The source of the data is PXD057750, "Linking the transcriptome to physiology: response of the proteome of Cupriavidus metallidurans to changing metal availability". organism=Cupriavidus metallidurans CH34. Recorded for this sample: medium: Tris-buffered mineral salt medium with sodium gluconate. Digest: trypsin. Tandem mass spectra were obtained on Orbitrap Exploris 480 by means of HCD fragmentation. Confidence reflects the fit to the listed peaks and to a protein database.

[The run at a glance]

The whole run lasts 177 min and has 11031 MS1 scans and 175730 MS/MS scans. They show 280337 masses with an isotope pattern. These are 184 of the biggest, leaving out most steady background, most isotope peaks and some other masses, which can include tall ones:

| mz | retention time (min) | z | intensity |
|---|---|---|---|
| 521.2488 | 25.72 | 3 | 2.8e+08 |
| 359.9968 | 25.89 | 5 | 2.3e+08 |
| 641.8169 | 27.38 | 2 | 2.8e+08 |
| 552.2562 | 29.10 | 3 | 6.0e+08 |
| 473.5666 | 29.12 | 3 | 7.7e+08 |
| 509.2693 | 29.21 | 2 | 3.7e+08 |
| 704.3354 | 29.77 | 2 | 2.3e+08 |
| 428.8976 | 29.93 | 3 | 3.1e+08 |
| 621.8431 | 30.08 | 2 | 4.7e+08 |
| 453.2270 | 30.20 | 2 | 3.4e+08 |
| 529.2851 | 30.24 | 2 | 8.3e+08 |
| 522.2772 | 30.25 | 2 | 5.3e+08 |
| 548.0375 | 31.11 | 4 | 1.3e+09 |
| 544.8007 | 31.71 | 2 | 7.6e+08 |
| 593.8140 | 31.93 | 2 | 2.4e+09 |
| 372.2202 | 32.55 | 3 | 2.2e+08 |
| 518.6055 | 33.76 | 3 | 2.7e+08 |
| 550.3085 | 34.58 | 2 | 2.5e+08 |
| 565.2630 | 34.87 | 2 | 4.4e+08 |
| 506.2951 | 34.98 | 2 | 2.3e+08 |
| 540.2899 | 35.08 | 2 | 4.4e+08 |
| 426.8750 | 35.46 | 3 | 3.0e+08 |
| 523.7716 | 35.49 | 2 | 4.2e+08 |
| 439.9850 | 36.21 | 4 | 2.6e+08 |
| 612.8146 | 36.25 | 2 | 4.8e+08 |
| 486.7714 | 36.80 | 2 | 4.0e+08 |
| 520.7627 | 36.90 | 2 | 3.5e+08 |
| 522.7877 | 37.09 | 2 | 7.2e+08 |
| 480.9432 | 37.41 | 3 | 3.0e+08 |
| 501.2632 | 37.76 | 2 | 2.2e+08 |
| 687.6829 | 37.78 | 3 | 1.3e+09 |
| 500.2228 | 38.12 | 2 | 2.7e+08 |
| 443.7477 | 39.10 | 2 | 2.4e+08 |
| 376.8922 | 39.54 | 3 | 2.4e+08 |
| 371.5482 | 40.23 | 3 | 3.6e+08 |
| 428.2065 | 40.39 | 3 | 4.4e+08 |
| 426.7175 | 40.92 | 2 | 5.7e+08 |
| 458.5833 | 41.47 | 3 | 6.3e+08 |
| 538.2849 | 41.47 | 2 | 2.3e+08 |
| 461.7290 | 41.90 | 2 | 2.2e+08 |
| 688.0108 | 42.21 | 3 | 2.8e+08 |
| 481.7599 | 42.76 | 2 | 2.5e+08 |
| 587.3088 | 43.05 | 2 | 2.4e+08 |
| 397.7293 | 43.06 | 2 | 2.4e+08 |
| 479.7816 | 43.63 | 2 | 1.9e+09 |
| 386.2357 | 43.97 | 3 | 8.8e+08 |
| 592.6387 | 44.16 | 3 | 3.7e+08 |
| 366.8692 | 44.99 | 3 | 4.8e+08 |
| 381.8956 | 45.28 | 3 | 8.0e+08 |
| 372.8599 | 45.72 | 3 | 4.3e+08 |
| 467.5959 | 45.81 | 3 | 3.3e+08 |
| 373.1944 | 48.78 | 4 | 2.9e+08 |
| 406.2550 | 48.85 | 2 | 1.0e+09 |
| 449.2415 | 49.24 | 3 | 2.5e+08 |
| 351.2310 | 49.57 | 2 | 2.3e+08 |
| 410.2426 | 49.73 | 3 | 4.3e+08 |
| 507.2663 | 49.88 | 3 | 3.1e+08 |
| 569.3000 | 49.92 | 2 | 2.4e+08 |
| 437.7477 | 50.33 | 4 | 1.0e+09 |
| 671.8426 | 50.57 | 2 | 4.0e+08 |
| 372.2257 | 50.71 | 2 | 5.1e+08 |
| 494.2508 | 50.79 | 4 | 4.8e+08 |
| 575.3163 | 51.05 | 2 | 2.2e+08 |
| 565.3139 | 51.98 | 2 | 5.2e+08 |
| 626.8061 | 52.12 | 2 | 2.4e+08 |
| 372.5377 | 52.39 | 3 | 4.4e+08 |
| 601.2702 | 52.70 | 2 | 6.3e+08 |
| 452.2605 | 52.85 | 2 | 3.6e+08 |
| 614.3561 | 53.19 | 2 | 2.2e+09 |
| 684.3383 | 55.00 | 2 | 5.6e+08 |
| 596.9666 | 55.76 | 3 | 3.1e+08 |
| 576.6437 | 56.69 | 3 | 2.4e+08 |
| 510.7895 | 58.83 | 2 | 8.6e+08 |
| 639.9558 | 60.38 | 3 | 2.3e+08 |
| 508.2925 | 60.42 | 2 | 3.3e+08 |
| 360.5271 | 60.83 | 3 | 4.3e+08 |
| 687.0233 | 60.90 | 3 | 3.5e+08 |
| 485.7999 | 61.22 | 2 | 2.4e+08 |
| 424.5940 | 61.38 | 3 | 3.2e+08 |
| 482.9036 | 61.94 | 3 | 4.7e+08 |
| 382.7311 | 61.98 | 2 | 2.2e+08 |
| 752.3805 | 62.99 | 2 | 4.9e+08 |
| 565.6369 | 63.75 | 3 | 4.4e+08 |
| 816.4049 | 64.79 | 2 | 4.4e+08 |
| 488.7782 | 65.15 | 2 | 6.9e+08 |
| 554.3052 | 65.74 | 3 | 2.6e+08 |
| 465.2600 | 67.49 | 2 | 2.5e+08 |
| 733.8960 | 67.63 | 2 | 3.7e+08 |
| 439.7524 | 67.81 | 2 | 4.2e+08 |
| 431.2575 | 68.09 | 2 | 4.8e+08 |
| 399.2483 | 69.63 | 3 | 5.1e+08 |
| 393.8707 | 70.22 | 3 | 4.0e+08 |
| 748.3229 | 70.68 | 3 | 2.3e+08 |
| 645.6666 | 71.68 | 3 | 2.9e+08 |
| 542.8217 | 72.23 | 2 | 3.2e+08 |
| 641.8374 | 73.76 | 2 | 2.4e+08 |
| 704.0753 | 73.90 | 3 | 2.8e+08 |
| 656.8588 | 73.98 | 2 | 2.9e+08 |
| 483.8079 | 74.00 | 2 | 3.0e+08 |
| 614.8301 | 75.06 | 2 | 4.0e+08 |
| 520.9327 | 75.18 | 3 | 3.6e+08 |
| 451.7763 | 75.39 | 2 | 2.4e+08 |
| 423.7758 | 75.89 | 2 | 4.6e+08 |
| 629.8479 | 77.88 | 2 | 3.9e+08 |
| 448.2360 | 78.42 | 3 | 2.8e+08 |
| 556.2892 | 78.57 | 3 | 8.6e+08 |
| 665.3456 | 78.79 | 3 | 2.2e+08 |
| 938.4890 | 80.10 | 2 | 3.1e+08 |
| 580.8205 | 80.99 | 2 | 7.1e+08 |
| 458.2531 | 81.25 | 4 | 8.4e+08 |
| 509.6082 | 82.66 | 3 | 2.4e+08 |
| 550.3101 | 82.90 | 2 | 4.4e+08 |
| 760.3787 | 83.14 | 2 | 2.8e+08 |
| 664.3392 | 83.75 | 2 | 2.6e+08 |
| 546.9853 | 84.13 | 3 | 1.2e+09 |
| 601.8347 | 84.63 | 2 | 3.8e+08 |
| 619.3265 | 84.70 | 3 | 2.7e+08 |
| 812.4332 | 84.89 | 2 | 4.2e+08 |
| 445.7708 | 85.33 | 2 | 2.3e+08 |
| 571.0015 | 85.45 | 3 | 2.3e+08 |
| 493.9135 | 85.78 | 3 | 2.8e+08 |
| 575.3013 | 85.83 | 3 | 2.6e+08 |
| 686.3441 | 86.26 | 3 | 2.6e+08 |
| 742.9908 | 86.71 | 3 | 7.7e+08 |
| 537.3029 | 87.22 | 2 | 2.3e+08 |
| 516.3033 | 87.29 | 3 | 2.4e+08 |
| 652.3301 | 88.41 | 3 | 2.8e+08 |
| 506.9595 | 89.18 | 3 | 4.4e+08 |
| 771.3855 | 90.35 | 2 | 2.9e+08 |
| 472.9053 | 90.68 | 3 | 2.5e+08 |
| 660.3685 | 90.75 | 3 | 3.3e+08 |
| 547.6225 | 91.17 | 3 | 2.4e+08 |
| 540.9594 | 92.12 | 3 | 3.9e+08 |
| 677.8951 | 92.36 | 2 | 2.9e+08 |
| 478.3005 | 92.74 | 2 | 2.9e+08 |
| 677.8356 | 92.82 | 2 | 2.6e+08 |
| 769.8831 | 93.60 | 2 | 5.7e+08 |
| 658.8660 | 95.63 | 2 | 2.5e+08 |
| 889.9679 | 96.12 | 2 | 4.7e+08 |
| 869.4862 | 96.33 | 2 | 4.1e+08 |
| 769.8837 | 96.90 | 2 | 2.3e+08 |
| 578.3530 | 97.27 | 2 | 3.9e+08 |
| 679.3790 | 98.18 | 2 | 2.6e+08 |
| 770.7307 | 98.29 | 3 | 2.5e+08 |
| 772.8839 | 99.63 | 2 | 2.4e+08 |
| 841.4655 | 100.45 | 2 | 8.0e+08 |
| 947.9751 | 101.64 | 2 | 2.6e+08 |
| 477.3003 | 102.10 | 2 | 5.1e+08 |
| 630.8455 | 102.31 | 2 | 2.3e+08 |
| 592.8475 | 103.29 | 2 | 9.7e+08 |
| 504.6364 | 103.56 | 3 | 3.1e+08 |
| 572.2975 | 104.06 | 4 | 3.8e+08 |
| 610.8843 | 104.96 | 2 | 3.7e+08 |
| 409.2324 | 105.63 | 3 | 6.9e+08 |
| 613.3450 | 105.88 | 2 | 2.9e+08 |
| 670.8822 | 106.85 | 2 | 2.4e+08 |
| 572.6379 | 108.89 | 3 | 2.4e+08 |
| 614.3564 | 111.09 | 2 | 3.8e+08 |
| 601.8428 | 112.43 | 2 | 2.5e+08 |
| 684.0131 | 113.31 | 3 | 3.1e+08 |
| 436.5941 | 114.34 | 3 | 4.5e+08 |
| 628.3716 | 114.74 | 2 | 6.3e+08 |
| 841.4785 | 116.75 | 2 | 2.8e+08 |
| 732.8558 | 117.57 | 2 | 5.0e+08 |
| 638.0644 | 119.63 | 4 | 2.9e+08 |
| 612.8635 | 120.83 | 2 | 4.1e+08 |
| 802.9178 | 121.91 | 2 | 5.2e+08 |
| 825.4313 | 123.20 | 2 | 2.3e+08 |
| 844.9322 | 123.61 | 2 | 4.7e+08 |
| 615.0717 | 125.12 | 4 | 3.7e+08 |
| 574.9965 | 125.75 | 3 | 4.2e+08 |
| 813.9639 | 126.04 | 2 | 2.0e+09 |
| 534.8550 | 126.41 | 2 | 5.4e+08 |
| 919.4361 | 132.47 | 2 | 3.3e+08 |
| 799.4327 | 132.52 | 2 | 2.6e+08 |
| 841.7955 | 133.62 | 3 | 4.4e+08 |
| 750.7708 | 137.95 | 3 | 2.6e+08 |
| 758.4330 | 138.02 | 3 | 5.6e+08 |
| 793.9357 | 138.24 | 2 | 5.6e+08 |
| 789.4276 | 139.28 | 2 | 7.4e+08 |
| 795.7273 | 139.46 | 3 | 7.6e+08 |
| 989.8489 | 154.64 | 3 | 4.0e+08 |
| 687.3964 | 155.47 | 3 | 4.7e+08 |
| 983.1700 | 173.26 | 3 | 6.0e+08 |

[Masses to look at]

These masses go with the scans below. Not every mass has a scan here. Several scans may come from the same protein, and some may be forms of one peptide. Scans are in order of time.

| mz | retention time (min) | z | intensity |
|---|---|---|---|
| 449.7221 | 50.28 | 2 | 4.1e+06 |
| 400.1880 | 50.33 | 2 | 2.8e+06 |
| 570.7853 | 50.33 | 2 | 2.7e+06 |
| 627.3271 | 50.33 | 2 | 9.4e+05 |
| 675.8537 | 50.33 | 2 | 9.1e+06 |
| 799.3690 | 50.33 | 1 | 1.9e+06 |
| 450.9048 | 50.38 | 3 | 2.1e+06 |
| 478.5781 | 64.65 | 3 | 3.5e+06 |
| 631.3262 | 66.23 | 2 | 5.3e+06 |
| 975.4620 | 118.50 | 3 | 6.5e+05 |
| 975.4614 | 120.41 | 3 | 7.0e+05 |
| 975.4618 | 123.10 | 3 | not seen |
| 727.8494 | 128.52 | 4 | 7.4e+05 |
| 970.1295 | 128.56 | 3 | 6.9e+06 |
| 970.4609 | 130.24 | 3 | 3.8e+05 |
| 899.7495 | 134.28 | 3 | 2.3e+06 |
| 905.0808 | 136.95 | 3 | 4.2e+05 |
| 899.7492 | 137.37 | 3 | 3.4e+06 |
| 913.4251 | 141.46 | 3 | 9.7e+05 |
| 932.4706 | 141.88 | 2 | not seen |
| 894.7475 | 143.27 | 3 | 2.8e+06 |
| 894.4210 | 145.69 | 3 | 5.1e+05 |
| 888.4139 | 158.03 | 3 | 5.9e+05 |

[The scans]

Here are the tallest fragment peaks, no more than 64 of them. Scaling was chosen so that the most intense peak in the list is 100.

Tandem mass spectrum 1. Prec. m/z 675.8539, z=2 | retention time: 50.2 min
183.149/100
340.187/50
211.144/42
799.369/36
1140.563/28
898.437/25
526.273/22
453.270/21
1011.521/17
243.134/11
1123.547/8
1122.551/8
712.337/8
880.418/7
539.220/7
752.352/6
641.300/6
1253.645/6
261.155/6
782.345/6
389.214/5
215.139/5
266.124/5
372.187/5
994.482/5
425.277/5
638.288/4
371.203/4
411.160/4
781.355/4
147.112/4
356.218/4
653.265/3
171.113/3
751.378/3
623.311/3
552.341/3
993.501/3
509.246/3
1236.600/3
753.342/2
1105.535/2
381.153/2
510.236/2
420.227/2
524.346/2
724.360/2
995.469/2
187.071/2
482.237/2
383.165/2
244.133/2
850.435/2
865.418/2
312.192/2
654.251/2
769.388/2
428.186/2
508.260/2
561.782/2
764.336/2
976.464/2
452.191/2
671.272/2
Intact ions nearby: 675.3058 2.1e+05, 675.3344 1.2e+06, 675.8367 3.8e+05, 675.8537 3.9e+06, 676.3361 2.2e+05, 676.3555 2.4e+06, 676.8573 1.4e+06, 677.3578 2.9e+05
Shortlist: {"PIELVSADHQNK": "near certain, 99%"}
Interpreted peaks: y1 (147.112); y2 (261.155); y3 (389.214); y4 (526.273); y5 (641.300); y6 (712.337); y7 (799.369); y8 (898.437); y9 (1011.521); y10 (1140.563); y11 (1253.645); b2 (211.144); b3 (340.187); b4 (453.270); b5 (552.341); y3-H2O (371.203); y3-NH3 (372.187); y4-H2O (508.260); y4-NH3 (509.246); y7-H2O (781.355); y7-NH3 (782.345); y8-H2O (880.418); y9-H2O (993.501); y10-H2O (1122.551); y10-NH3 (1123.547); y10-H2O 2+ (561.782); a2 (183.149); a3 (312.192); a4 (425.277); a5 (524.346); internal AD (187.071); internal IE-CO (215.139); internal IE (243.134); internal HQ (266.124); internal IEL (356.218); internal DHQ (381.153); internal SADH (411.160); internal ADHQ (452.191)

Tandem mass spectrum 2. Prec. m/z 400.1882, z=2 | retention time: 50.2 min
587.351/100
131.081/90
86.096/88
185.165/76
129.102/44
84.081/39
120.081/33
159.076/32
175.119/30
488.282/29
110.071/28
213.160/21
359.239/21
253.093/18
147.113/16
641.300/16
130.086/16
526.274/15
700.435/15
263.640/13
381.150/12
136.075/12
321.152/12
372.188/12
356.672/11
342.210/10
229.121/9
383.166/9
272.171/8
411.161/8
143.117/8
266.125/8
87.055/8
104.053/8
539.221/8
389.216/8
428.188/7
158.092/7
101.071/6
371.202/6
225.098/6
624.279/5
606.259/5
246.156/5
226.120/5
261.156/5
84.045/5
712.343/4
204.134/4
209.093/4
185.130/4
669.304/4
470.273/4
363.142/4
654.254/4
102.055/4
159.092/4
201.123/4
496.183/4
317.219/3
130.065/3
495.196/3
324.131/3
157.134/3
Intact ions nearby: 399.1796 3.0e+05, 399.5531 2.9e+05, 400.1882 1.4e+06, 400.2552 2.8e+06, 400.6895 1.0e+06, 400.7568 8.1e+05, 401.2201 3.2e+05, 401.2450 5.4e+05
Relative to scan 1, the neutral mass is about 551.33 Da lighter. The two peak together, so the shorter may have broken off the longer in the ion source. The peaks in common include scan 1's y1, y2, y3, y4, y5 and y6.
Shortlist: {"SADHQNK": "near certain, 99%"}
Interpreted peaks: y1 (147.113); y2 (261.156); y3 (389.216); y4 (526.274); y4 2+ (263.640); y5 (641.300); y5 2+ (321.152); y6 (712.343); y6 2+ (356.672); b2 (159.076); b4 (411.161); b5 (539.221); y1-H2O (129.102); y1-NH3 (130.086); y3-H2O (371.202); y3-NH3 (372.188); y5-NH3 (624.279); a2 (131.081); a4 (383.166); internal ADH (324.131); internal DHQ (381.150); internal DHQN (495.196); Imm-Q-NH3 (84.045); Imm-K-NH3 (84.081); Imm-N (87.055); Imm-Q (101.071); Imm-H (110.071)

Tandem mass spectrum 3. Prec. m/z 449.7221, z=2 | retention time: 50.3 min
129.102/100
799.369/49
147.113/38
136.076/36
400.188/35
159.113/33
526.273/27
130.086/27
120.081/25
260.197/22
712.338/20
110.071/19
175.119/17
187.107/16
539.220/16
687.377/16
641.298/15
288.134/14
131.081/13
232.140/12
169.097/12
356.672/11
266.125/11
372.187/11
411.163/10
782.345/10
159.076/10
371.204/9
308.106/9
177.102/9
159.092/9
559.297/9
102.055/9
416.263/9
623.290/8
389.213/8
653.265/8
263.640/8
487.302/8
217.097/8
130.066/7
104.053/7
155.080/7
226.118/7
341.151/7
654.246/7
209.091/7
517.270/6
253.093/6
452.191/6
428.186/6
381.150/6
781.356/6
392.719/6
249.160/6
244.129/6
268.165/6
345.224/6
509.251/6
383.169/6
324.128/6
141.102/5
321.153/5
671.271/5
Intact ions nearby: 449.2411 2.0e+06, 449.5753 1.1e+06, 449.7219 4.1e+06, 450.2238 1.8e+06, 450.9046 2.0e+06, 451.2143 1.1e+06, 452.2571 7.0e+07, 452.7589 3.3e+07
Against scan 2, the neutral mass is about 99.07 Da heavier. Shared peaks include that scan's y1, y3, y4, y4 2+, y5, y5 2+, y6 and y6 2+.
Shortlist: {"VSADHQNK": "near certain, 99%"}
Interpreted peaks: y1 (147.113); y3 (389.213); y4 (526.273); y4 2+ (263.640); y5 (641.298); y5 2+ (321.153); y6 (712.338); y6 2+ (356.672); y7 (799.369); y7 2+ (400.188); b2 (187.107); y1-H2O (129.102); y1-NH3 (130.086); y2-NH3 (244.129); y3-H2O (371.204); y3-NH3 (372.187); y4-NH3 (509.251); y5-H2O (623.290); y7-H2O (781.356); y7-NH3 (782.345); b2-H2O (169.097); a2 (159.113); internal SA-CO (131.081); internal SA (159.076); internal DH (253.093); internal HQ (266.125); internal ADH (324.128); internal DHQ (381.150); internal SADH (411.163); internal ADHQ (452.191); Imm-H (110.071)

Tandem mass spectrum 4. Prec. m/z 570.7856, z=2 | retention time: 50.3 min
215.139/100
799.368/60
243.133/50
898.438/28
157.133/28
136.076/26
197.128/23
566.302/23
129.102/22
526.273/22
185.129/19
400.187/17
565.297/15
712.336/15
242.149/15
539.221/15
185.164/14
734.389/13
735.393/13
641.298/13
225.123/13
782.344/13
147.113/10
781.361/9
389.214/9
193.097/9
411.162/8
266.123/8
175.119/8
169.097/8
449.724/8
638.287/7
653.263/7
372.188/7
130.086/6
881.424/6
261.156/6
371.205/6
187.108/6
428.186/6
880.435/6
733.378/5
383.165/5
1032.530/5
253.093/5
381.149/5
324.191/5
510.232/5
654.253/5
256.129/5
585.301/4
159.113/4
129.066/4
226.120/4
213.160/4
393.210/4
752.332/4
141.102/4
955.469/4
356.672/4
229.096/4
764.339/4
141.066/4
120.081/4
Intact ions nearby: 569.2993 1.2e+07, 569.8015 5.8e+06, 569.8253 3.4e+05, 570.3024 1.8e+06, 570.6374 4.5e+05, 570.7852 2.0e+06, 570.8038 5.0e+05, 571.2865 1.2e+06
Against scan 1, the neutral mass is about 210.14 Da lighter. The two peak together, so the shorter may have broken off the longer in the ion source. The peaks in common include scan 1's y1, y2, y3, y4, y5, y6, y7 and y8. Shifted by that mass: scan 1's b4 to 243.133 (b2 here).
Shortlist: {"ELVSADHQNK": "near certain, 99%"}
Interpreted peaks: y1 (147.113); y2 (261.156); y3 (389.214); y4 (526.273); y5 (641.298); y6 (712.336); y6 2+ (356.672); y7 (799.368); y7 2+ (400.187); y8 (898.438); y8 2+ (449.724); b2 (243.133); y1-H2O (129.102); y1-NH3 (130.086); y3-H2O (371.205); y3-NH3 (372.188); y7-H2O (781.361); y7-NH3 (782.344); b2-H2O (225.123); b3-H2O (324.191); a2 (215.139); internal VS-CO (159.113); internal VS-H2O (169.097); internal LV-CO (185.164); internal VS (187.108); internal LV (213.160); internal DH (253.093); internal HQ (266.123); internal DHQ (381.149); internal SADH (411.162)

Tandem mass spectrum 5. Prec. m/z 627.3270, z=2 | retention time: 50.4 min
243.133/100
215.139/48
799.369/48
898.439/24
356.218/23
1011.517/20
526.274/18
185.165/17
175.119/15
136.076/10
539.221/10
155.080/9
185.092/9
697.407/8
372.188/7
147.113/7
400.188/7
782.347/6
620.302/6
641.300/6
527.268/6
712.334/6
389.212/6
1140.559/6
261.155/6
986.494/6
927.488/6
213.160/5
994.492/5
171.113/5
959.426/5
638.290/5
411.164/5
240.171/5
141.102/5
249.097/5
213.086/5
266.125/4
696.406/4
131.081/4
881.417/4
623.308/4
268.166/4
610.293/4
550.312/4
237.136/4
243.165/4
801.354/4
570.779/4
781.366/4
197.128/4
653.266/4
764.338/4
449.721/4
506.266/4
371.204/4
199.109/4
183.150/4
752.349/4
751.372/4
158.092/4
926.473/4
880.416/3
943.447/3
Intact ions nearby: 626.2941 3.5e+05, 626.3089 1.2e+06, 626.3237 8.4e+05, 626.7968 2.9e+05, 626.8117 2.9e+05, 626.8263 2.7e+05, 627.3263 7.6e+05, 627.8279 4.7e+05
Relative to scan 1, this peptide measures about 97.05 Da lighter. The two peak together, so the shorter may have broken off the longer in the ion source. Recurring here: that scan's y3, y4, y5, y6, y7, y8, y9 and y10. Moved by the same mass: that scan's b3 to 243.133 (b2 here), b4 to 356.218 (b3 here).
Shortlist: {"IELVSADHQNK": "near certain, 99%"}
Interpreted peaks: y1 (147.113); y2 (261.155); y3 (389.212); y4 (526.274); y5 (641.300); y6 (712.334); y7 (799.369); y7 2+ (400.188); y8 (898.439); y8 2+ (449.721); y9 (1011.517); y9 2+ (506.266); y10 (1140.559); y10 2+ (570.779); b2 (243.133); b3 (356.218); y3-H2O (371.204); y3-NH3 (372.188); y7-H2O (781.366); y7-NH3 (782.347); y8-H2O (880.416); y8-NH3 (881.417); y9-NH3 (994.492); a2 (215.139); internal LV-CO (185.165); internal LV (213.160); internal HQ (266.125); internal SADH (411.164)

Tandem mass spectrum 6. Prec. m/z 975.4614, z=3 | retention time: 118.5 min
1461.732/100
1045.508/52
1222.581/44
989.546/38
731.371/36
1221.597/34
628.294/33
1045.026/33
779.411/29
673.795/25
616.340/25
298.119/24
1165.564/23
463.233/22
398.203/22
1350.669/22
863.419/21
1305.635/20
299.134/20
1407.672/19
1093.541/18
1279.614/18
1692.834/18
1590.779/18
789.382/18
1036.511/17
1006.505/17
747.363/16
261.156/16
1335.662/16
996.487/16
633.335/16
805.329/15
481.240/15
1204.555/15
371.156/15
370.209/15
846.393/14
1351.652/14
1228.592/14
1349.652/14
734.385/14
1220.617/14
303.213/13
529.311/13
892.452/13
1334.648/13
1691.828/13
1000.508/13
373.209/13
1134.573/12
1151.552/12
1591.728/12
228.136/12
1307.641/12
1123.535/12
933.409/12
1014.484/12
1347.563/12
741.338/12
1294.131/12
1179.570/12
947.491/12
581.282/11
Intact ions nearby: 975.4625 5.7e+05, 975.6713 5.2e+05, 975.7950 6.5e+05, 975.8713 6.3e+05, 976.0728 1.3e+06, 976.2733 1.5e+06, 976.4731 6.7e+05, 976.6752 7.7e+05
Shortlist: {"AREWM[+15.9949]DQQGLDMLLGGTNSATGLAMNK": "very likely, 90%"}
Interpreted peaks: y2 (261.156); y4 (463.233); y6 (633.335); y7 (734.385); y9 (892.452); y10 (1006.505); y13 (1221.597); y14 (1334.648); y20 2+ (996.487); b6 (805.329); b11 2+ (673.795); y13-NH3 (1204.555); b23-H2O 2+ (1222.581); internal LGG (228.136); y14 M+1 (1335.662)

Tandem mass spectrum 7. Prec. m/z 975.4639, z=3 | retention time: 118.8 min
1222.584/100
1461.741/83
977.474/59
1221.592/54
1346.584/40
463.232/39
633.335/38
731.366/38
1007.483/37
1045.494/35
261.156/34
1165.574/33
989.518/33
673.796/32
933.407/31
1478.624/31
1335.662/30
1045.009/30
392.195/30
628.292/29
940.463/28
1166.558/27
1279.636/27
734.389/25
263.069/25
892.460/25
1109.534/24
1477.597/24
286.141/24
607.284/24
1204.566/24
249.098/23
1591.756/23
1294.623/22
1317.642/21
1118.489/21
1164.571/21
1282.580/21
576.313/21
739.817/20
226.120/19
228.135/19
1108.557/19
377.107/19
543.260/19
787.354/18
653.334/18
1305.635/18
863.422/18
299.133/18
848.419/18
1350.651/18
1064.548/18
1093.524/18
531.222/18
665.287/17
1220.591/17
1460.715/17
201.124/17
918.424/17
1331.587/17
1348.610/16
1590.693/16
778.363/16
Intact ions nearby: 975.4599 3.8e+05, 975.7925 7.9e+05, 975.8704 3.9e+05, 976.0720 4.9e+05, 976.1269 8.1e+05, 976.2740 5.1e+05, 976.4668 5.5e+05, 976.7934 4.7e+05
Same precursor as scan 6 and at about the same time. The peaks in common include scan 6's b11 2+, y2, y4, y6, y7, y9 and y13.
Shortlist: {"AREWM[+15.9949]DQQGLDMLLGGTNSATGLAMNK": "near certain, 99%"}
Interpreted peaks: y2 (261.156); y3 (392.195); y4 (463.232); y5 (576.313); y6 (633.335); y7 (734.389); y9 (892.460); y12 (1164.571); y13 (1221.592); b4 (543.260); b7 (933.407); b8 2+ (531.222); b9 (1118.489); b11 (1346.584); b11 2+ (673.796); b12 (1477.597); b13 (1590.693); y13-NH3 (1204.566); y14-NH3 (1317.642); y22-NH3 2+ (1109.534); b10-H2O 2+ (607.284); b11-CH4SO (1282.580); b11-NH3 2+ (665.287); b13-NH3 2+ (787.354); b23-H2O 2+ (1222.584); internal LGG (228.135); internal M[+15.9949]D (263.069); internal GLD (286.141)

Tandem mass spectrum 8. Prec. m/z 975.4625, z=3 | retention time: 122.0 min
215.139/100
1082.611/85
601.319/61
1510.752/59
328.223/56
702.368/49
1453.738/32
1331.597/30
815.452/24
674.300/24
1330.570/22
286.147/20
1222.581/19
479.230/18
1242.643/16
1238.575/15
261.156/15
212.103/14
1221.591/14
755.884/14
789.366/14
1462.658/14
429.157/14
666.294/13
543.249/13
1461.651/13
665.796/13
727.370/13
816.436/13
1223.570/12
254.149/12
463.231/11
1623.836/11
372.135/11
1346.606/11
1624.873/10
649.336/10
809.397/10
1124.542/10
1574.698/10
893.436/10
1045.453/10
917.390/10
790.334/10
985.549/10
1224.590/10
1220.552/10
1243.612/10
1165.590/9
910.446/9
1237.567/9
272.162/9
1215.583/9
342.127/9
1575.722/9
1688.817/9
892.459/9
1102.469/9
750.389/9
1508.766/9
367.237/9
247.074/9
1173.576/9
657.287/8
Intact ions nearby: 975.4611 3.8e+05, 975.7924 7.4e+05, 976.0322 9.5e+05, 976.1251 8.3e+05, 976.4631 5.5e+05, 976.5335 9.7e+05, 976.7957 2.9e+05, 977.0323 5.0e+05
Shortlist: {"AREWMDQQGLDMLLGGTNSATGLAM[+15.9949]NK": "very likely, 90%"}
Interpreted peaks: y2 (261.156); y4 (479.230); y6 (649.336); y7 (750.389); y13 (1237.567); b5 (674.300); b7 (917.390); b8 (1045.453); b9 (1102.469); b11 (1330.570); b11 2+ (665.796); b12 (1461.651); b13 (1574.698); b23 2+ (1223.570); y13-CH4SO (1173.576); y13-NH3 (1220.552); b5-NH3 (657.287); b11 2+ M+1 (666.294); b12 M+1 (1462.658)

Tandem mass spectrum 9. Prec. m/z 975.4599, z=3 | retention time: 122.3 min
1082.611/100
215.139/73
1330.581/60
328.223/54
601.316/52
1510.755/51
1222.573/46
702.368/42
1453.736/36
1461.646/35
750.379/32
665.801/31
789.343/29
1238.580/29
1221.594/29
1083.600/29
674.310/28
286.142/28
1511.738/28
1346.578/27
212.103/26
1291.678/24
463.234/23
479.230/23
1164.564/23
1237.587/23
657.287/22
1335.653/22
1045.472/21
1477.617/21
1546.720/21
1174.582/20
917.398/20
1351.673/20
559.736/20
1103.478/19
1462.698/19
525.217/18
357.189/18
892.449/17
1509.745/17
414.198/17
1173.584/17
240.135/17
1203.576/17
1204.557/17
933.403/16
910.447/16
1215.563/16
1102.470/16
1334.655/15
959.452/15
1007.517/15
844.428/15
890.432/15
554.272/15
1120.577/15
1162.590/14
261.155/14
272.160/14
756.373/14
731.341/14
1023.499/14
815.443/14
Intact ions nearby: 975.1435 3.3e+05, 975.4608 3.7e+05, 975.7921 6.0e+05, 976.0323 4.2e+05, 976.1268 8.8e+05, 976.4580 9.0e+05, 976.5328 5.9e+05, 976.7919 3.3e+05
Same precursor as scan 6, but 4 min later. A modification may sit on another residue here, which would move the fragments between the two sites. Shared peaks include scan 6's y2, y4, y9, y13 and y14.
Shortlist: {"AREWMDQQGLDM[+15.9949]LLGGTNSATGLAMNK": "very likely, 95%"}
Interpreted peaks: y2 (261.155); y4 (463.234); y9 (892.449); y11 2+ (554.272); y12 (1164.564); y13 (1221.594); y14 (1334.655); b3 (357.189); b5 (674.310); b6 (789.343); b7 (917.398); b8 (1045.472); b9 (1102.470); b10 (1215.563); b11 (1330.581); b11 2+ (665.801); b12 (1477.617); y13-H2O (1203.576); y13-NH3 (1204.557); b5-NH3 (657.287); b23-H2O 2+ (1222.573); parent 2+ (1462.698); internal TGL (272.160); internal GLD (286.142); internal QGLD (414.198); b9 M+1 (1103.478); y14 M+1 (1335.653)

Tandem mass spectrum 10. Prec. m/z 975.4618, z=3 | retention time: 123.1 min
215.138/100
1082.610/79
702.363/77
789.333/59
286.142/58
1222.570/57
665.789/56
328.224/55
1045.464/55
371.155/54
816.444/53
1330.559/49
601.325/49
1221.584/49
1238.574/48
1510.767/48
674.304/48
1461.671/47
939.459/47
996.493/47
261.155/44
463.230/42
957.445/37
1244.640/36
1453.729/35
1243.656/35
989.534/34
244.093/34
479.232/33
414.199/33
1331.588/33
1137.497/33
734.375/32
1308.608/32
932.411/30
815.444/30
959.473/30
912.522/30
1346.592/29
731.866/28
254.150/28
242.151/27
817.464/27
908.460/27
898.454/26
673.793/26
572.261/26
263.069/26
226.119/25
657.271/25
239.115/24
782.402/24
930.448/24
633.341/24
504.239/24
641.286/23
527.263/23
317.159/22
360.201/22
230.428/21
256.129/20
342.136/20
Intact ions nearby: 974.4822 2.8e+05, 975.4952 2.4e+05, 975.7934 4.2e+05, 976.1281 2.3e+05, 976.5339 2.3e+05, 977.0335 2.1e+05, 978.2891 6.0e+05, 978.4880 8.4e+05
The same precursor as scan 6, but 5 min later. A modification may sit on another residue here, which would move the fragments between the two sites. Shared peaks include scan 6's y2, y4, y6, y7 and y13.
Shortlist: {"AREWMDQQGLDM[+15.9949]LLGGTNSATGLAMNK": "very likely, 90%"}
Interpreted peaks: y2 (261.155); y4 (463.230); y6 (633.341); y7 (734.375); y13 (1221.584); b5 (674.304); b6 (789.333); b8 (1045.464); b11 (1330.559); b11 2+ (665.789); b5-NH3 (657.271); b21-H2O 2+ (1137.497); b23-H2O 2+ (1222.570); internal GLA (242.151); internal QGLD (414.199)

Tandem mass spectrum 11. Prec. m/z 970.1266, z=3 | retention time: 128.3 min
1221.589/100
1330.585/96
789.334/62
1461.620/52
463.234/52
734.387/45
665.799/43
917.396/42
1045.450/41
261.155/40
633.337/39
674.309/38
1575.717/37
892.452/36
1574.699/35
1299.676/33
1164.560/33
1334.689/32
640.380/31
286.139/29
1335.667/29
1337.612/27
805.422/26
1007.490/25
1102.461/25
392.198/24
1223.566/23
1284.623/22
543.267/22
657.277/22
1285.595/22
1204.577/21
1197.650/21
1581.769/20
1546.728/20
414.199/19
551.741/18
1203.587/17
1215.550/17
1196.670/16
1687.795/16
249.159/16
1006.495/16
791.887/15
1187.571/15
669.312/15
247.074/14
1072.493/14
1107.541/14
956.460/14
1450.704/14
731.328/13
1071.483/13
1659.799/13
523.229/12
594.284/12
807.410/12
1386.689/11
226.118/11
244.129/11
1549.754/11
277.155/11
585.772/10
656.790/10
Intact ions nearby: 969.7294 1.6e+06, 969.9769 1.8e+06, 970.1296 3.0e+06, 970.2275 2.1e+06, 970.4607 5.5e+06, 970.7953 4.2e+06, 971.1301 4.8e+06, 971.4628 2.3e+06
Relative to scan 9, this peptide measures about 16.00 Da lighter. The peaks in common include scan 9's b10, b11, b11 2+, y2, y4, y9, y12 and y13. Moved by the same mass: that scan's b12 to 1461.620.
Shortlist: {"AREWMDQQGLDMLLGGTNSATGLAMNK": "near certain, 99%"}
Interpreted peaks: y2 (261.155); y3 (392.198); y4 (463.234); y6 (633.337); y7 (734.387); y8 (805.422); y9 (892.452); y10 (1006.495); y11 (1107.541); y12 (1164.560); y13 (1221.589); y14 (1334.689); b4 (543.267); b5 (674.309); b6 (789.334); b7 (917.396); b8 (1045.450); b8 2+ (523.229); b9 (1102.461); b9 2+ (551.741); b10 (1215.550); b11 (1330.585); b11 2+ (665.799); b12 (1461.620); b13 (1574.699); b14 (1687.795); b23 2+ (1223.566); y2-NH3 (244.129); y13-H2O (1203.587); y13-NH3 (1204.577); b5-NH3 (657.277); b11-H2O 2+ (656.790); a14 (1659.799); internal MD (247.074); internal GLD (286.139); internal QGLD (414.199)
Probably mixed in: ALIDWHAAEGTDGIVIVGTTGESPTVNVDEHC[+57.0215]ELIR, 4+, precursor 969.48. Ions: b7 (807.410); y7 (956.460); b9 (1007.490); y8 (1071.483); b13 (1337.612); b14 (1450.704); b15 (1549.754); y13 (1581.769)

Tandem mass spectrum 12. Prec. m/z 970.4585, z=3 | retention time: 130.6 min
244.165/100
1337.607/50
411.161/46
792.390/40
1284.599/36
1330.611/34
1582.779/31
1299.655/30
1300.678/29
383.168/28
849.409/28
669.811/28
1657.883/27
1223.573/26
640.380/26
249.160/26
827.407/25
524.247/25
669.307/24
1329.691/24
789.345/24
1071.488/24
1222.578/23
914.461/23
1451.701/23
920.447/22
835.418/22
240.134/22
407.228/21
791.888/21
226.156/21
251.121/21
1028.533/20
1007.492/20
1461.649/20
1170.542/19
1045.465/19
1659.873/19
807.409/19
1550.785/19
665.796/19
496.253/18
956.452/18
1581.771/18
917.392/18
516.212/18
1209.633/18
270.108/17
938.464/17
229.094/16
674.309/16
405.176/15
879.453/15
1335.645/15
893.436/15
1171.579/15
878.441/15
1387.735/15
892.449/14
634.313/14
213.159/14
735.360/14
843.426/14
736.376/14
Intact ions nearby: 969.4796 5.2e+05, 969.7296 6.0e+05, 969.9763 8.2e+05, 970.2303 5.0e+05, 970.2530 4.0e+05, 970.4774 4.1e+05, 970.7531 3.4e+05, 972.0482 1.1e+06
Against scan 11, this peptide measures about 1.00 Da heavier. Recurring here: that scan's b5, b6, b7, b8, b11 2+, b12 and b23 2+. Moved by the same mass: scan 11's y9 to 893.436, y10 to 1007.492, y13 to 1222.578.
Shortlist: {"AREWMDQQGLDMLLGGTNSATGLAMN[+0.9840]K": "very likely, 90%"}
Interpreted peaks: y6 (634.313); y7 (735.360); y9 (893.436); y10 (1007.492); y13 (1222.578); y14 (1335.645); b5 (674.309); b6 (789.345); b7 (917.392); b8 (1045.465); b11 2+ (665.796); b12 (1461.649); b23 2+ (1223.573)

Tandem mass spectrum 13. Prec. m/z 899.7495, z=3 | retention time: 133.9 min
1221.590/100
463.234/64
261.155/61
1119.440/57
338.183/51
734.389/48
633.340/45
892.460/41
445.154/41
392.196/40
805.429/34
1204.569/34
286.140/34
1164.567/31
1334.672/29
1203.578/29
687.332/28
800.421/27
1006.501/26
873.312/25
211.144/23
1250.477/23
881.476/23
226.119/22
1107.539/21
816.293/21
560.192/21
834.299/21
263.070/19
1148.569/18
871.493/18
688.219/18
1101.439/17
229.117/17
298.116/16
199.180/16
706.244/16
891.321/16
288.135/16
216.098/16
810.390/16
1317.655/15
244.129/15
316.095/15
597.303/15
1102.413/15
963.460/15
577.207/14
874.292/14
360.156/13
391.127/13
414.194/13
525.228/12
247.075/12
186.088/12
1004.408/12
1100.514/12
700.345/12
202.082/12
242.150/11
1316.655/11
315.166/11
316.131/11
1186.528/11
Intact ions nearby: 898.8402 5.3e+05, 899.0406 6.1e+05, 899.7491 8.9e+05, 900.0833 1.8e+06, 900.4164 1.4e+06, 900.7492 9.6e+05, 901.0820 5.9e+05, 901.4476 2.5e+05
Compared with scan 9, this peptide measures about 227.13 Da lighter. The peaks in common include that scan's y2, y4, y9, y12, y13 and y14. Shifted by that mass: scan 9's b12 to 1250.477 (b10 here).
Shortlist: {"EWM[+15.9949]DQQGLDMLLGGTNSATGLAMNK": "near certain, 99%"}
Interpreted peaks: y2 (261.155); y3 (392.196); y4 (463.234); y6 (633.340); y7 (734.389); y8 (805.429); y9 (892.460); y10 (1006.501); y11 (1107.539); y12 (1164.567); y13 (1221.590); y14 (1334.672); b2 (316.131); b5 (706.244); b6 (834.299); b7 (891.321); b8 (1004.408); b9 (1119.440); b10 (1250.477); y2-NH3 (244.129); y13-H2O (1203.578); y13-NH3 (1204.569); y14-H2O (1316.655); y14-NH3 (1317.655); b2-H2O (298.116); b3-H2O (445.154); b4-H2O (560.192); b6-H2O (816.293); b7-H2O (873.312); b7-NH3 (874.292); b9-H2O (1101.439); b9-NH3 (1102.413); a2 (288.135); internal QG (186.088); internal NS (202.082); internal TN (216.098); internal LD (229.117); internal GLA (242.150); internal DM (247.075); internal M[+15.9949]D (263.070); internal GLD (286.140); internal LDM (360.156); internal M[+15.9949]DQ (391.127); internal WM[+15.9949]DQ (577.207)

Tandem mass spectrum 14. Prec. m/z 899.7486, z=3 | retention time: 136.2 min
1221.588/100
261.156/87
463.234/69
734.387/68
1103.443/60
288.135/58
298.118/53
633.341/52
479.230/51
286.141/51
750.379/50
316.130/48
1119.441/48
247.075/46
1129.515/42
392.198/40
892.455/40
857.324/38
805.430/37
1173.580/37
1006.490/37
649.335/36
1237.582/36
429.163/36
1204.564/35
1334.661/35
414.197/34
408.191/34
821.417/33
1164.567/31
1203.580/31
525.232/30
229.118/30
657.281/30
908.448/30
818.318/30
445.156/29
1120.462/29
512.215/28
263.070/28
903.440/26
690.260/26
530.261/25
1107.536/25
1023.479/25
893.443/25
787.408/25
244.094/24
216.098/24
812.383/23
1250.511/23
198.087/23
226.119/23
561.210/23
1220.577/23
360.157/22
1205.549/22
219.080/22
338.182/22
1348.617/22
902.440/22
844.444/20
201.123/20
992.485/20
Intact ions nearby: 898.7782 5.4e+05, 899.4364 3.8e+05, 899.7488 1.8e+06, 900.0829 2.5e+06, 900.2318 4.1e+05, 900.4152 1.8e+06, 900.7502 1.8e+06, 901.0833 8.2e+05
Same precursor as scan 13, but 2 min later. A modification may sit on another residue here, which would move the fragments between the two sites. Shared peaks include that scan's y7, y8, y9, y10, y11, y12, y13 and y14.
Shortlist: {"EWMDQQGLDM[+15.9949]LLGGTNSATGLAMNK": "near certain, 99%"}
Interpreted peaks: y2 (261.156); y3 (392.198); y4 (463.234); y6 (633.341); y7 (734.387); y8 (805.430); y9 (892.455); y10 (1006.490); y11 (1107.536); y12 (1164.567); y13 (1221.588); y14 (1334.661); b2 (316.130); b5 (690.260); b6 (818.318); b9 (1103.443); y8-H2O (787.408); y13-H2O (1203.580); y13-NH3 (1204.564); y18-NH3 2+ (903.440); b2-H2O (298.118); b3-H2O (429.163); b7-H2O (857.324); a2 (288.135); internal TN-H2O (198.087); internal LD-CO (201.123); internal TN (216.098); internal MD-CO (219.080); internal LD (229.118); internal DQ (244.094); internal MD (247.075); internal DM[+15.9949] (263.070); internal GLD (286.141); internal QGLD (414.197); internal WMDQ (561.210)

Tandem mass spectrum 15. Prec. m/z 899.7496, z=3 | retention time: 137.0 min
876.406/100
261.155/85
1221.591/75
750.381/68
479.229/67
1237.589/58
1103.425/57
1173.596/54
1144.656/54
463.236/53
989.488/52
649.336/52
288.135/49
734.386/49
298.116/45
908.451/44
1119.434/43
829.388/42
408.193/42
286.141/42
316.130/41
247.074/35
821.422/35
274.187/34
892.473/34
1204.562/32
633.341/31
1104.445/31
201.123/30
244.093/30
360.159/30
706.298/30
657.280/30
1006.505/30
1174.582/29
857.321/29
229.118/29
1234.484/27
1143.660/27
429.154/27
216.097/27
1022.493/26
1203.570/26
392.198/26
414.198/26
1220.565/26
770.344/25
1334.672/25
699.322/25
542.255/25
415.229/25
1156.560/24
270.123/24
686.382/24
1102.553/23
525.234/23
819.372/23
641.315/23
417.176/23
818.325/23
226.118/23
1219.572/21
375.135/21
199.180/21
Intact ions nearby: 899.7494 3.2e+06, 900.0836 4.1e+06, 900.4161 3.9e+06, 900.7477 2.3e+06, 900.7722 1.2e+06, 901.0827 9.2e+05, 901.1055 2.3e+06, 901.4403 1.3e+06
The same precursor as scan 14. A modification may sit on another residue here, which would move the fragments between the two sites. The peaks in common include scan 14's b2, b6 and y2.
Shortlist: {"EWMDQQGLDMLLGGTNSATGLAM[+15.9949]NK": "near certain, 99%"}
Interpreted peaks: y2 (261.155); y3 (408.193); y4 (479.229); y6 (649.336); y7 (750.381); y8 (821.422); y9 (908.451); y10 (1022.493); y13 (1237.589); b2 (316.130); b6 (818.325); b10 (1234.484); y4-CH4SO (415.229); y7-CH4SO (686.382); y13-H2O (1219.572); y13-NH3 (1220.565); b2-H2O (298.116); b3-H2O (429.154); b7-H2O (857.321); a2 (288.135); internal GGT (216.097); internal GLD (286.141); internal LDM (360.159); internal MDQ (375.135); internal QGLD (414.198)

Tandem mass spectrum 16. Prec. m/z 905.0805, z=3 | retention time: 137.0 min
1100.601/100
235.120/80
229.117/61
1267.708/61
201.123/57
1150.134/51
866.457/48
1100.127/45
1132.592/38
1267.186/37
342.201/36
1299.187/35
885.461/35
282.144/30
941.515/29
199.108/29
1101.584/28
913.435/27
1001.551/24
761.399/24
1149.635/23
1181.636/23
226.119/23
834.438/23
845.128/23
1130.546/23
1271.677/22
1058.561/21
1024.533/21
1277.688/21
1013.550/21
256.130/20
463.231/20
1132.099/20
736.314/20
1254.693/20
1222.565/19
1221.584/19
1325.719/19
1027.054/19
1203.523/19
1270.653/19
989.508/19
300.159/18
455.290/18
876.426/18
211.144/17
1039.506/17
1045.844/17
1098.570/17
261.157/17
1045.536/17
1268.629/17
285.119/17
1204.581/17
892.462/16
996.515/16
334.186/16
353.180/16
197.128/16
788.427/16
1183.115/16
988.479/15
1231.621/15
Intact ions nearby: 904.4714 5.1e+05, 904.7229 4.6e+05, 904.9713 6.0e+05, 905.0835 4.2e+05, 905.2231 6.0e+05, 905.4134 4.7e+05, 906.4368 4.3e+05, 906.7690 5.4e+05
Compared with scan 13, the neutral mass is about 15.99 Da heavier. The peaks in common include that scan's y2, y4, y9 and y13.
Shortlist: {"EWM[+15.9949]DQQGLDM[+15.9949]LLGGTNSATGLAMNK": "toss-up, 60%"}
Interpreted peaks: y2 (261.157); y4 (463.231); y9 (892.462); y13 (1221.584); y10-H2O (988.479); y13-NH3 (1204.581)

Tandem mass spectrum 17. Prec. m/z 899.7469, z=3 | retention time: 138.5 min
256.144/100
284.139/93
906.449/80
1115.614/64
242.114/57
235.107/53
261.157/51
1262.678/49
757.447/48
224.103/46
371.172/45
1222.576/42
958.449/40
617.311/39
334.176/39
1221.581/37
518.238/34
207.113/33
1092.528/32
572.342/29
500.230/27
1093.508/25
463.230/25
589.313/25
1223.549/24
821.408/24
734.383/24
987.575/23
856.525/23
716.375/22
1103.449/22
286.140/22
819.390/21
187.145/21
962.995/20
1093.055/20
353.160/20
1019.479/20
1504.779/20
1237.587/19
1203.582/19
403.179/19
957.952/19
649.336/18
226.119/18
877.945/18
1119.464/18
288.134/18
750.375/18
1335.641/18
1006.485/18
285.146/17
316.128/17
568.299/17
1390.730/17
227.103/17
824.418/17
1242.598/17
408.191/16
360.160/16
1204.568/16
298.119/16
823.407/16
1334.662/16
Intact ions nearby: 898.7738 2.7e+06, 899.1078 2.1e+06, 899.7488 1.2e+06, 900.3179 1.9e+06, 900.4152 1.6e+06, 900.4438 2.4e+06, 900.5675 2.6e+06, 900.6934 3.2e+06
The same precursor as scan 14, but 2 min later. Shared peaks include that scan's b2, b9, y2, y4, y7, y10, y13 and y14.
Shortlist: {"EWMDQQGLDM[+15.9949]LLGGTNSATGLAMNK": "likely, 70%", "EWM[+15.9949]DQQGLDMLLGGTNSATGLAMNK": "long shot, 15%"}
The peaks do not settle the modification site.
Interpreted peaks (first sequence): y2 (261.157); y4 (463.230); y7 (734.383); y10 (1006.485); y13 (1221.581); y14 (1334.662); b2 (316.128); b9 (1103.449); y7-H2O (716.375); y13-H2O (1203.582); y13-NH3 (1204.568); b2-H2O (298.119); a2 (288.134); y13 M+1 (1222.576)

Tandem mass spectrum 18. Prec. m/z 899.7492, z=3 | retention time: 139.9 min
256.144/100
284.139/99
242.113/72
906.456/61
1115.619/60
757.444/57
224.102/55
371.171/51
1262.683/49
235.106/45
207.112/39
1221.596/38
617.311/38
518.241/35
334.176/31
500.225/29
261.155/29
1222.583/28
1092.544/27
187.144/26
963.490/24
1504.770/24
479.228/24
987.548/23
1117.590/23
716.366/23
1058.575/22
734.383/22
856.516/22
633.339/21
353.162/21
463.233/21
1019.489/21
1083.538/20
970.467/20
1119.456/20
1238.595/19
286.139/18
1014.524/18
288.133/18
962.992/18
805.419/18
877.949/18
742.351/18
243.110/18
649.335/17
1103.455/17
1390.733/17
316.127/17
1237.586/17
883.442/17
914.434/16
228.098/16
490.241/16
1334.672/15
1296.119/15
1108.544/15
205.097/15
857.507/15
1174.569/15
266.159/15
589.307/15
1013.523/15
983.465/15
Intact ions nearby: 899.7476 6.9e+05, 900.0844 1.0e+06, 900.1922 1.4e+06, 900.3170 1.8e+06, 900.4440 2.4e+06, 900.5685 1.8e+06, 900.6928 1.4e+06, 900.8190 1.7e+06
Shortlist: {"EWMDQQGLDM[+15.9949]LLGGTNSATGLAMNK": "toss-up, 45%", "EWM[+15.9949]DQQGLDMLLGGTNSATGLAMNK": "toss-up, 40%"}
The peaks do not settle the modification site.
Interpreted peaks (first sequence): y2 (261.155); y4 (463.233); y6 (633.339); y7 (734.383); y8 (805.419); y13 (1221.596); y14 (1334.672); b2 (316.127); b9 (1103.455); y7-H2O (716.366); a2 (288.133)

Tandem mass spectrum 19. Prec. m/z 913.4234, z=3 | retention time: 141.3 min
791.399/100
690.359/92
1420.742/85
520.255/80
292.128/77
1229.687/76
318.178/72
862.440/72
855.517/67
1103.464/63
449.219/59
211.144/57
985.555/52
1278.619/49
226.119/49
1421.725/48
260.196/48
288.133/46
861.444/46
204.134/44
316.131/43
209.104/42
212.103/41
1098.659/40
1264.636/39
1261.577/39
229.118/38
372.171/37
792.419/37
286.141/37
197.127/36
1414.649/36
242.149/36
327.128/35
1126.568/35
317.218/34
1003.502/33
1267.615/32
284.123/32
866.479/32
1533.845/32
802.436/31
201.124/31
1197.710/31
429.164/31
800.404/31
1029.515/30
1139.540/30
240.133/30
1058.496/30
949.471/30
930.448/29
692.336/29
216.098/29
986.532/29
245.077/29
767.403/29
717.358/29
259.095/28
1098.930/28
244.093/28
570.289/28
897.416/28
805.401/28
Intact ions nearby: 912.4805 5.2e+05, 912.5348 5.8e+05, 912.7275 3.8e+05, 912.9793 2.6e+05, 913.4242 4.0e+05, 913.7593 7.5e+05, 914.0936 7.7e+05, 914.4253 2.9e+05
Shortlist: not identified

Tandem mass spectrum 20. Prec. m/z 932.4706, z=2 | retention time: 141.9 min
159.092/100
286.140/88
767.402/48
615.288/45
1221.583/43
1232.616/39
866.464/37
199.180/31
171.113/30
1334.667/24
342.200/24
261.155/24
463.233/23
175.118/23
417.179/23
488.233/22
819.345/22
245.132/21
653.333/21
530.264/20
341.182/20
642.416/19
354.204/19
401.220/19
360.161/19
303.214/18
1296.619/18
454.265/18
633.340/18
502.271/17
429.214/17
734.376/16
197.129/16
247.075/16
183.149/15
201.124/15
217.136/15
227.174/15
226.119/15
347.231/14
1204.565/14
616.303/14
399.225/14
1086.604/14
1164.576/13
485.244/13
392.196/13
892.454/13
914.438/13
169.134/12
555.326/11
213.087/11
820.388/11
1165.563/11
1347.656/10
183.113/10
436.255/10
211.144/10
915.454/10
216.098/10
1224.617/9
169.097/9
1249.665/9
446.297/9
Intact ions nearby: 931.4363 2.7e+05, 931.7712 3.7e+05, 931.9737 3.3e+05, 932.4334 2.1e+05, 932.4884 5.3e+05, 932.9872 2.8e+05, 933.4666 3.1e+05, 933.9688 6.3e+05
Against scan 11, the neutral mass is about 1044.43 Da lighter. Recurring here: that scan's y2, y3, y4, y6, y9, y12, y13 and y14. Moved by the same mass: scan 11's b12 to 417.179 (b4 here), b13 to 530.264 (b5 here).
Shortlist: {"GLDMLLGGTNSATGLAMNK": "near certain, 99%"}
Interpreted peaks: y2 (261.155); y3 (392.196); y4 (463.233); y6 (633.340); y9 (892.454); y12 (1164.576); y13 (1221.583); y14 (1334.667); b2 (171.113); b3 (286.140); b4 (417.179); b5 (530.264); y13-NH3 (1204.565); a5 (502.271); internal GGT (216.098); internal LDM (360.161)

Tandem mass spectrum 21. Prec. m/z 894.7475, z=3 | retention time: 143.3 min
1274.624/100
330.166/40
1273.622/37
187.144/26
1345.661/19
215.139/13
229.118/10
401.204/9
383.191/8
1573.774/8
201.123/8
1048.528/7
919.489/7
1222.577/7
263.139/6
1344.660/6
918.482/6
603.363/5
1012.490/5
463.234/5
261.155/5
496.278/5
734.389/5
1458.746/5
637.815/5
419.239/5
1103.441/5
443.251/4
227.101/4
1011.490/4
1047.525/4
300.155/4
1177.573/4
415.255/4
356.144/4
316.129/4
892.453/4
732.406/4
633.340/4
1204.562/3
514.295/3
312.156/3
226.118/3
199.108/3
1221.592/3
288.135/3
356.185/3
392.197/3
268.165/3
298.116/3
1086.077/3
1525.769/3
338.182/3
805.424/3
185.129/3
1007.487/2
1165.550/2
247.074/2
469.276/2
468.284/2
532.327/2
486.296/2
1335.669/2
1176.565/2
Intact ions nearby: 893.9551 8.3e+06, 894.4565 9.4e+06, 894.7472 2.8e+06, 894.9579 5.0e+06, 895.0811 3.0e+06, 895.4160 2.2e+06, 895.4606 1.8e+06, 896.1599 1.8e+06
Compared with scan 12, the neutral mass is about 227.13 Da lighter. The peaks in common include that scan's y10, y13 and y14.
Shortlist: {"EWMDQQGLDMLLGGTN[+0.9840]SATGLAMNK": "very likely, 90%"}
Interpreted peaks: y2 (261.155); y3 (392.197); y4 (463.234); y6 (633.340); y7 (734.389); y8 (805.424); y9 (892.453); y10 (1007.487); y12 (1165.550); y13 (1222.577); y14 (1335.669); b2 (316.129); b9 (1103.441); y13-H2O (1204.562); b2-H2O (298.116); a2 (288.135)

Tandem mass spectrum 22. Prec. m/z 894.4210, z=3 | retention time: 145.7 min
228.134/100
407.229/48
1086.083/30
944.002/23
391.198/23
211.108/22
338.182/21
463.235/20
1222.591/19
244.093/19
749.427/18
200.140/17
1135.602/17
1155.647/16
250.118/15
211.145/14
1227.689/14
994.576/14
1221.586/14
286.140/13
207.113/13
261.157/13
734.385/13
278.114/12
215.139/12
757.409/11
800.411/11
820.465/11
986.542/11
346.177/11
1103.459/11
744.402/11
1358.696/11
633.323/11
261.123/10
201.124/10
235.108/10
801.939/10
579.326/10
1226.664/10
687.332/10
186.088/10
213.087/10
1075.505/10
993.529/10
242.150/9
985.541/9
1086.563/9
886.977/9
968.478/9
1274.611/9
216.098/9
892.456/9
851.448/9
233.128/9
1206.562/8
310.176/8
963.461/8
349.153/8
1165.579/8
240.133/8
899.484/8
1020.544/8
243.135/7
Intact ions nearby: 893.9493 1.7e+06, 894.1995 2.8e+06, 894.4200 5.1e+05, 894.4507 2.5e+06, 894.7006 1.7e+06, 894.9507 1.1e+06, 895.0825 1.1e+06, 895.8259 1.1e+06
Against scan 21, this peptide measures about 0.98 Da lighter. Recurring here: scan 21's b9, y2, y4, y7 and y9. Moved by the same mass: scan 21's y13 to 1221.586.
Shortlist: {"EWMDQQGLDMLLGGTNSATGLAMNK": "very likely, 90%"}
Interpreted peaks: y2 (261.157); y4 (463.235); y7 (734.385); y9 (892.456); y13 (1221.586); b9 (1103.459); y13 M+1 (1222.591)

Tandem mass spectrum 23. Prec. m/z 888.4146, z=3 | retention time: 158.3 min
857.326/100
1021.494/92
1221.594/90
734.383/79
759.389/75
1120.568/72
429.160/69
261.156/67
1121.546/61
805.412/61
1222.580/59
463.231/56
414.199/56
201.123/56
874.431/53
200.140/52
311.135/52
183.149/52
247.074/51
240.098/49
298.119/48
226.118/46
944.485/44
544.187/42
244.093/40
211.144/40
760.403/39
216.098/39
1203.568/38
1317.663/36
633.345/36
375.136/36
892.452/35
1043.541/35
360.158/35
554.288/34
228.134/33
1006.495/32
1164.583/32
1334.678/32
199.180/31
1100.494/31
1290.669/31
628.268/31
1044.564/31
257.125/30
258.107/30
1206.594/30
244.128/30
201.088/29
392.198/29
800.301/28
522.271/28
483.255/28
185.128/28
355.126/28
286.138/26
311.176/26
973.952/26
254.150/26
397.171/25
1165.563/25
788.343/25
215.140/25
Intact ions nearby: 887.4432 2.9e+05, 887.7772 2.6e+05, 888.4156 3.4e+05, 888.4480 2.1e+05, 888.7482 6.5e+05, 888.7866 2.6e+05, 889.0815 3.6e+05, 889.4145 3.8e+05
Relative to scan 22, the neutral mass is about 18.02 Da lighter. Shared peaks include scan 22's y2, y4, y7, y9 and y13.
Shortlist: {"[-18.0106]-EWMDQQGLDMLLGGTNSATGLAMNK": "likely, 75%"}
Interpreted peaks: y2 (261.156); y3 (392.198); y4 (463.231); y6 (633.345); y7 (734.383); y8 (805.412); y9 (892.452); y10 (1006.495); y11 2+ (554.288); y12 (1164.583); y13 (1221.594); y14 (1334.678); b2 (298.119); b3 (429.160); b4 (544.187); b6 (800.301); b7 (857.326); y2-NH3 (244.128); y9-H2O (874.431); y13-H2O (1203.568); y14-NH3 (1317.663); internal GGT (216.098); internal LGG (228.134); internal GLD (286.138); internal LDM (360.158); internal MDQ (375.136); internal QGLD (414.199)

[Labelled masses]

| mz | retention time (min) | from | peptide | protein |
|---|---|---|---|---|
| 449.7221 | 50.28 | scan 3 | VSADHQNK | ABC-type transporter, periplasmic component (Q1LHI6) |
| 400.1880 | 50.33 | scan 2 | SADHQNK | ABC-type transporter, periplasmic component (Q1LHI6) |
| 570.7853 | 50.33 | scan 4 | ELVSADHQNK | ABC-type transporter, periplasmic component (Q1LHI6) |
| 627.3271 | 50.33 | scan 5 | IELVSADHQNK | ABC-type transporter, periplasmic component (Q1LHI6) |
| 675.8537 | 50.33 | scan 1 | PIELVSADHQNK | ABC-type transporter, periplasmic component (Q1LHI6) |
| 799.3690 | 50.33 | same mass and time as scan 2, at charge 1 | SADHQNK | ABC-type transporter, periplasmic component (Q1LHI6) |
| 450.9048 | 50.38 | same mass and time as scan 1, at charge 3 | PIELVSADHQNK | ABC-type transporter, periplasmic component (Q1LHI6) |
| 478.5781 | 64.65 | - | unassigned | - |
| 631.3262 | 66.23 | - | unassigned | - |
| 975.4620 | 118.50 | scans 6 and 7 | AREWM[+15.9949]DQQGLDMLLGGTNSATGLAMNK | ABC-type transporter, periplasmic component (Q1LHI6) |
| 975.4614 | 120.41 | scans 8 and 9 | AREWMDQQGLDM[+15.9949]LLGGTNSATGLAMNK | ABC-type transporter, periplasmic component (Q1LHI6) |
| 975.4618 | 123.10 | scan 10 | AREWMDQQGLDM[+15.9949]LLGGTNSATGLAMNK | ABC-type transporter, periplasmic component (Q1LHI6) |
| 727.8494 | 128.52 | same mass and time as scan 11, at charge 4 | AREWMDQQGLDMLLGGTNSATGLAMNK | ABC-type transporter, periplasmic component (Q1LHI6) |
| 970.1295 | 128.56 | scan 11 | AREWMDQQGLDMLLGGTNSATGLAMNK | ABC-type transporter, periplasmic component (Q1LHI6) |
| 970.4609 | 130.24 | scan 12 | AREWMDQQGLDMLLGGTNSATGLAMN[+0.9840]K | ABC-type transporter, periplasmic component (Q1LHI6) |
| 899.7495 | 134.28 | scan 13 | EWM[+15.9949]DQQGLDMLLGGTNSATGLAMNK | ABC-type transporter, periplasmic component (Q1LHI6) |
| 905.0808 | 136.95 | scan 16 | EWM[+15.9949]DQQGLDM[+15.9949]LLGGTNSATGLAMNK (uncertain) | ABC-type transporter, periplasmic component (Q1LHI6), if the peptide is right |
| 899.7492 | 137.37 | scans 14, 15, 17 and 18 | EWMDQQGLDMLLGGTNSATGLAM[+15.9949]NK | ABC-type transporter, periplasmic component (Q1LHI6) |
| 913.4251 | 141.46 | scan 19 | unassigned | - |
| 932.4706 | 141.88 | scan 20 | GLDMLLGGTNSATGLAMNK | ABC-type transporter, periplasmic component (Q1LHI6) |
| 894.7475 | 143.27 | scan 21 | EWMDQQGLDMLLGGTN[+0.9840]SATGLAMNK | ABC-type transporter, periplasmic component (Q1LHI6) |
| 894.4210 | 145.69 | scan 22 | EWMDQQGLDMLLGGTNSATGLAMNK | ABC-type transporter, periplasmic component (Q1LHI6) |
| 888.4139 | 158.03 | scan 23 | [-18.0106]-EWMDQQGLDMLLGGTNSATGLAMNK (uncertain) | ABC-type transporter, periplasmic component (Q1LHI6), if the peptide is right |

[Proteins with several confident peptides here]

- Scans 1, 2, 3, 4, 5, 6, 7, 8, 9, 10, 11, 12, 13, 14, 15, 17, 18, 20, 21 and 22: 8 peptides of ABC-type transporter, periplasmic component (Rmet_3518, Q1LHI6). These scans cover residues 70-81 and 89-115 of its 402 residues. Scans 16 and 23 may belong here too.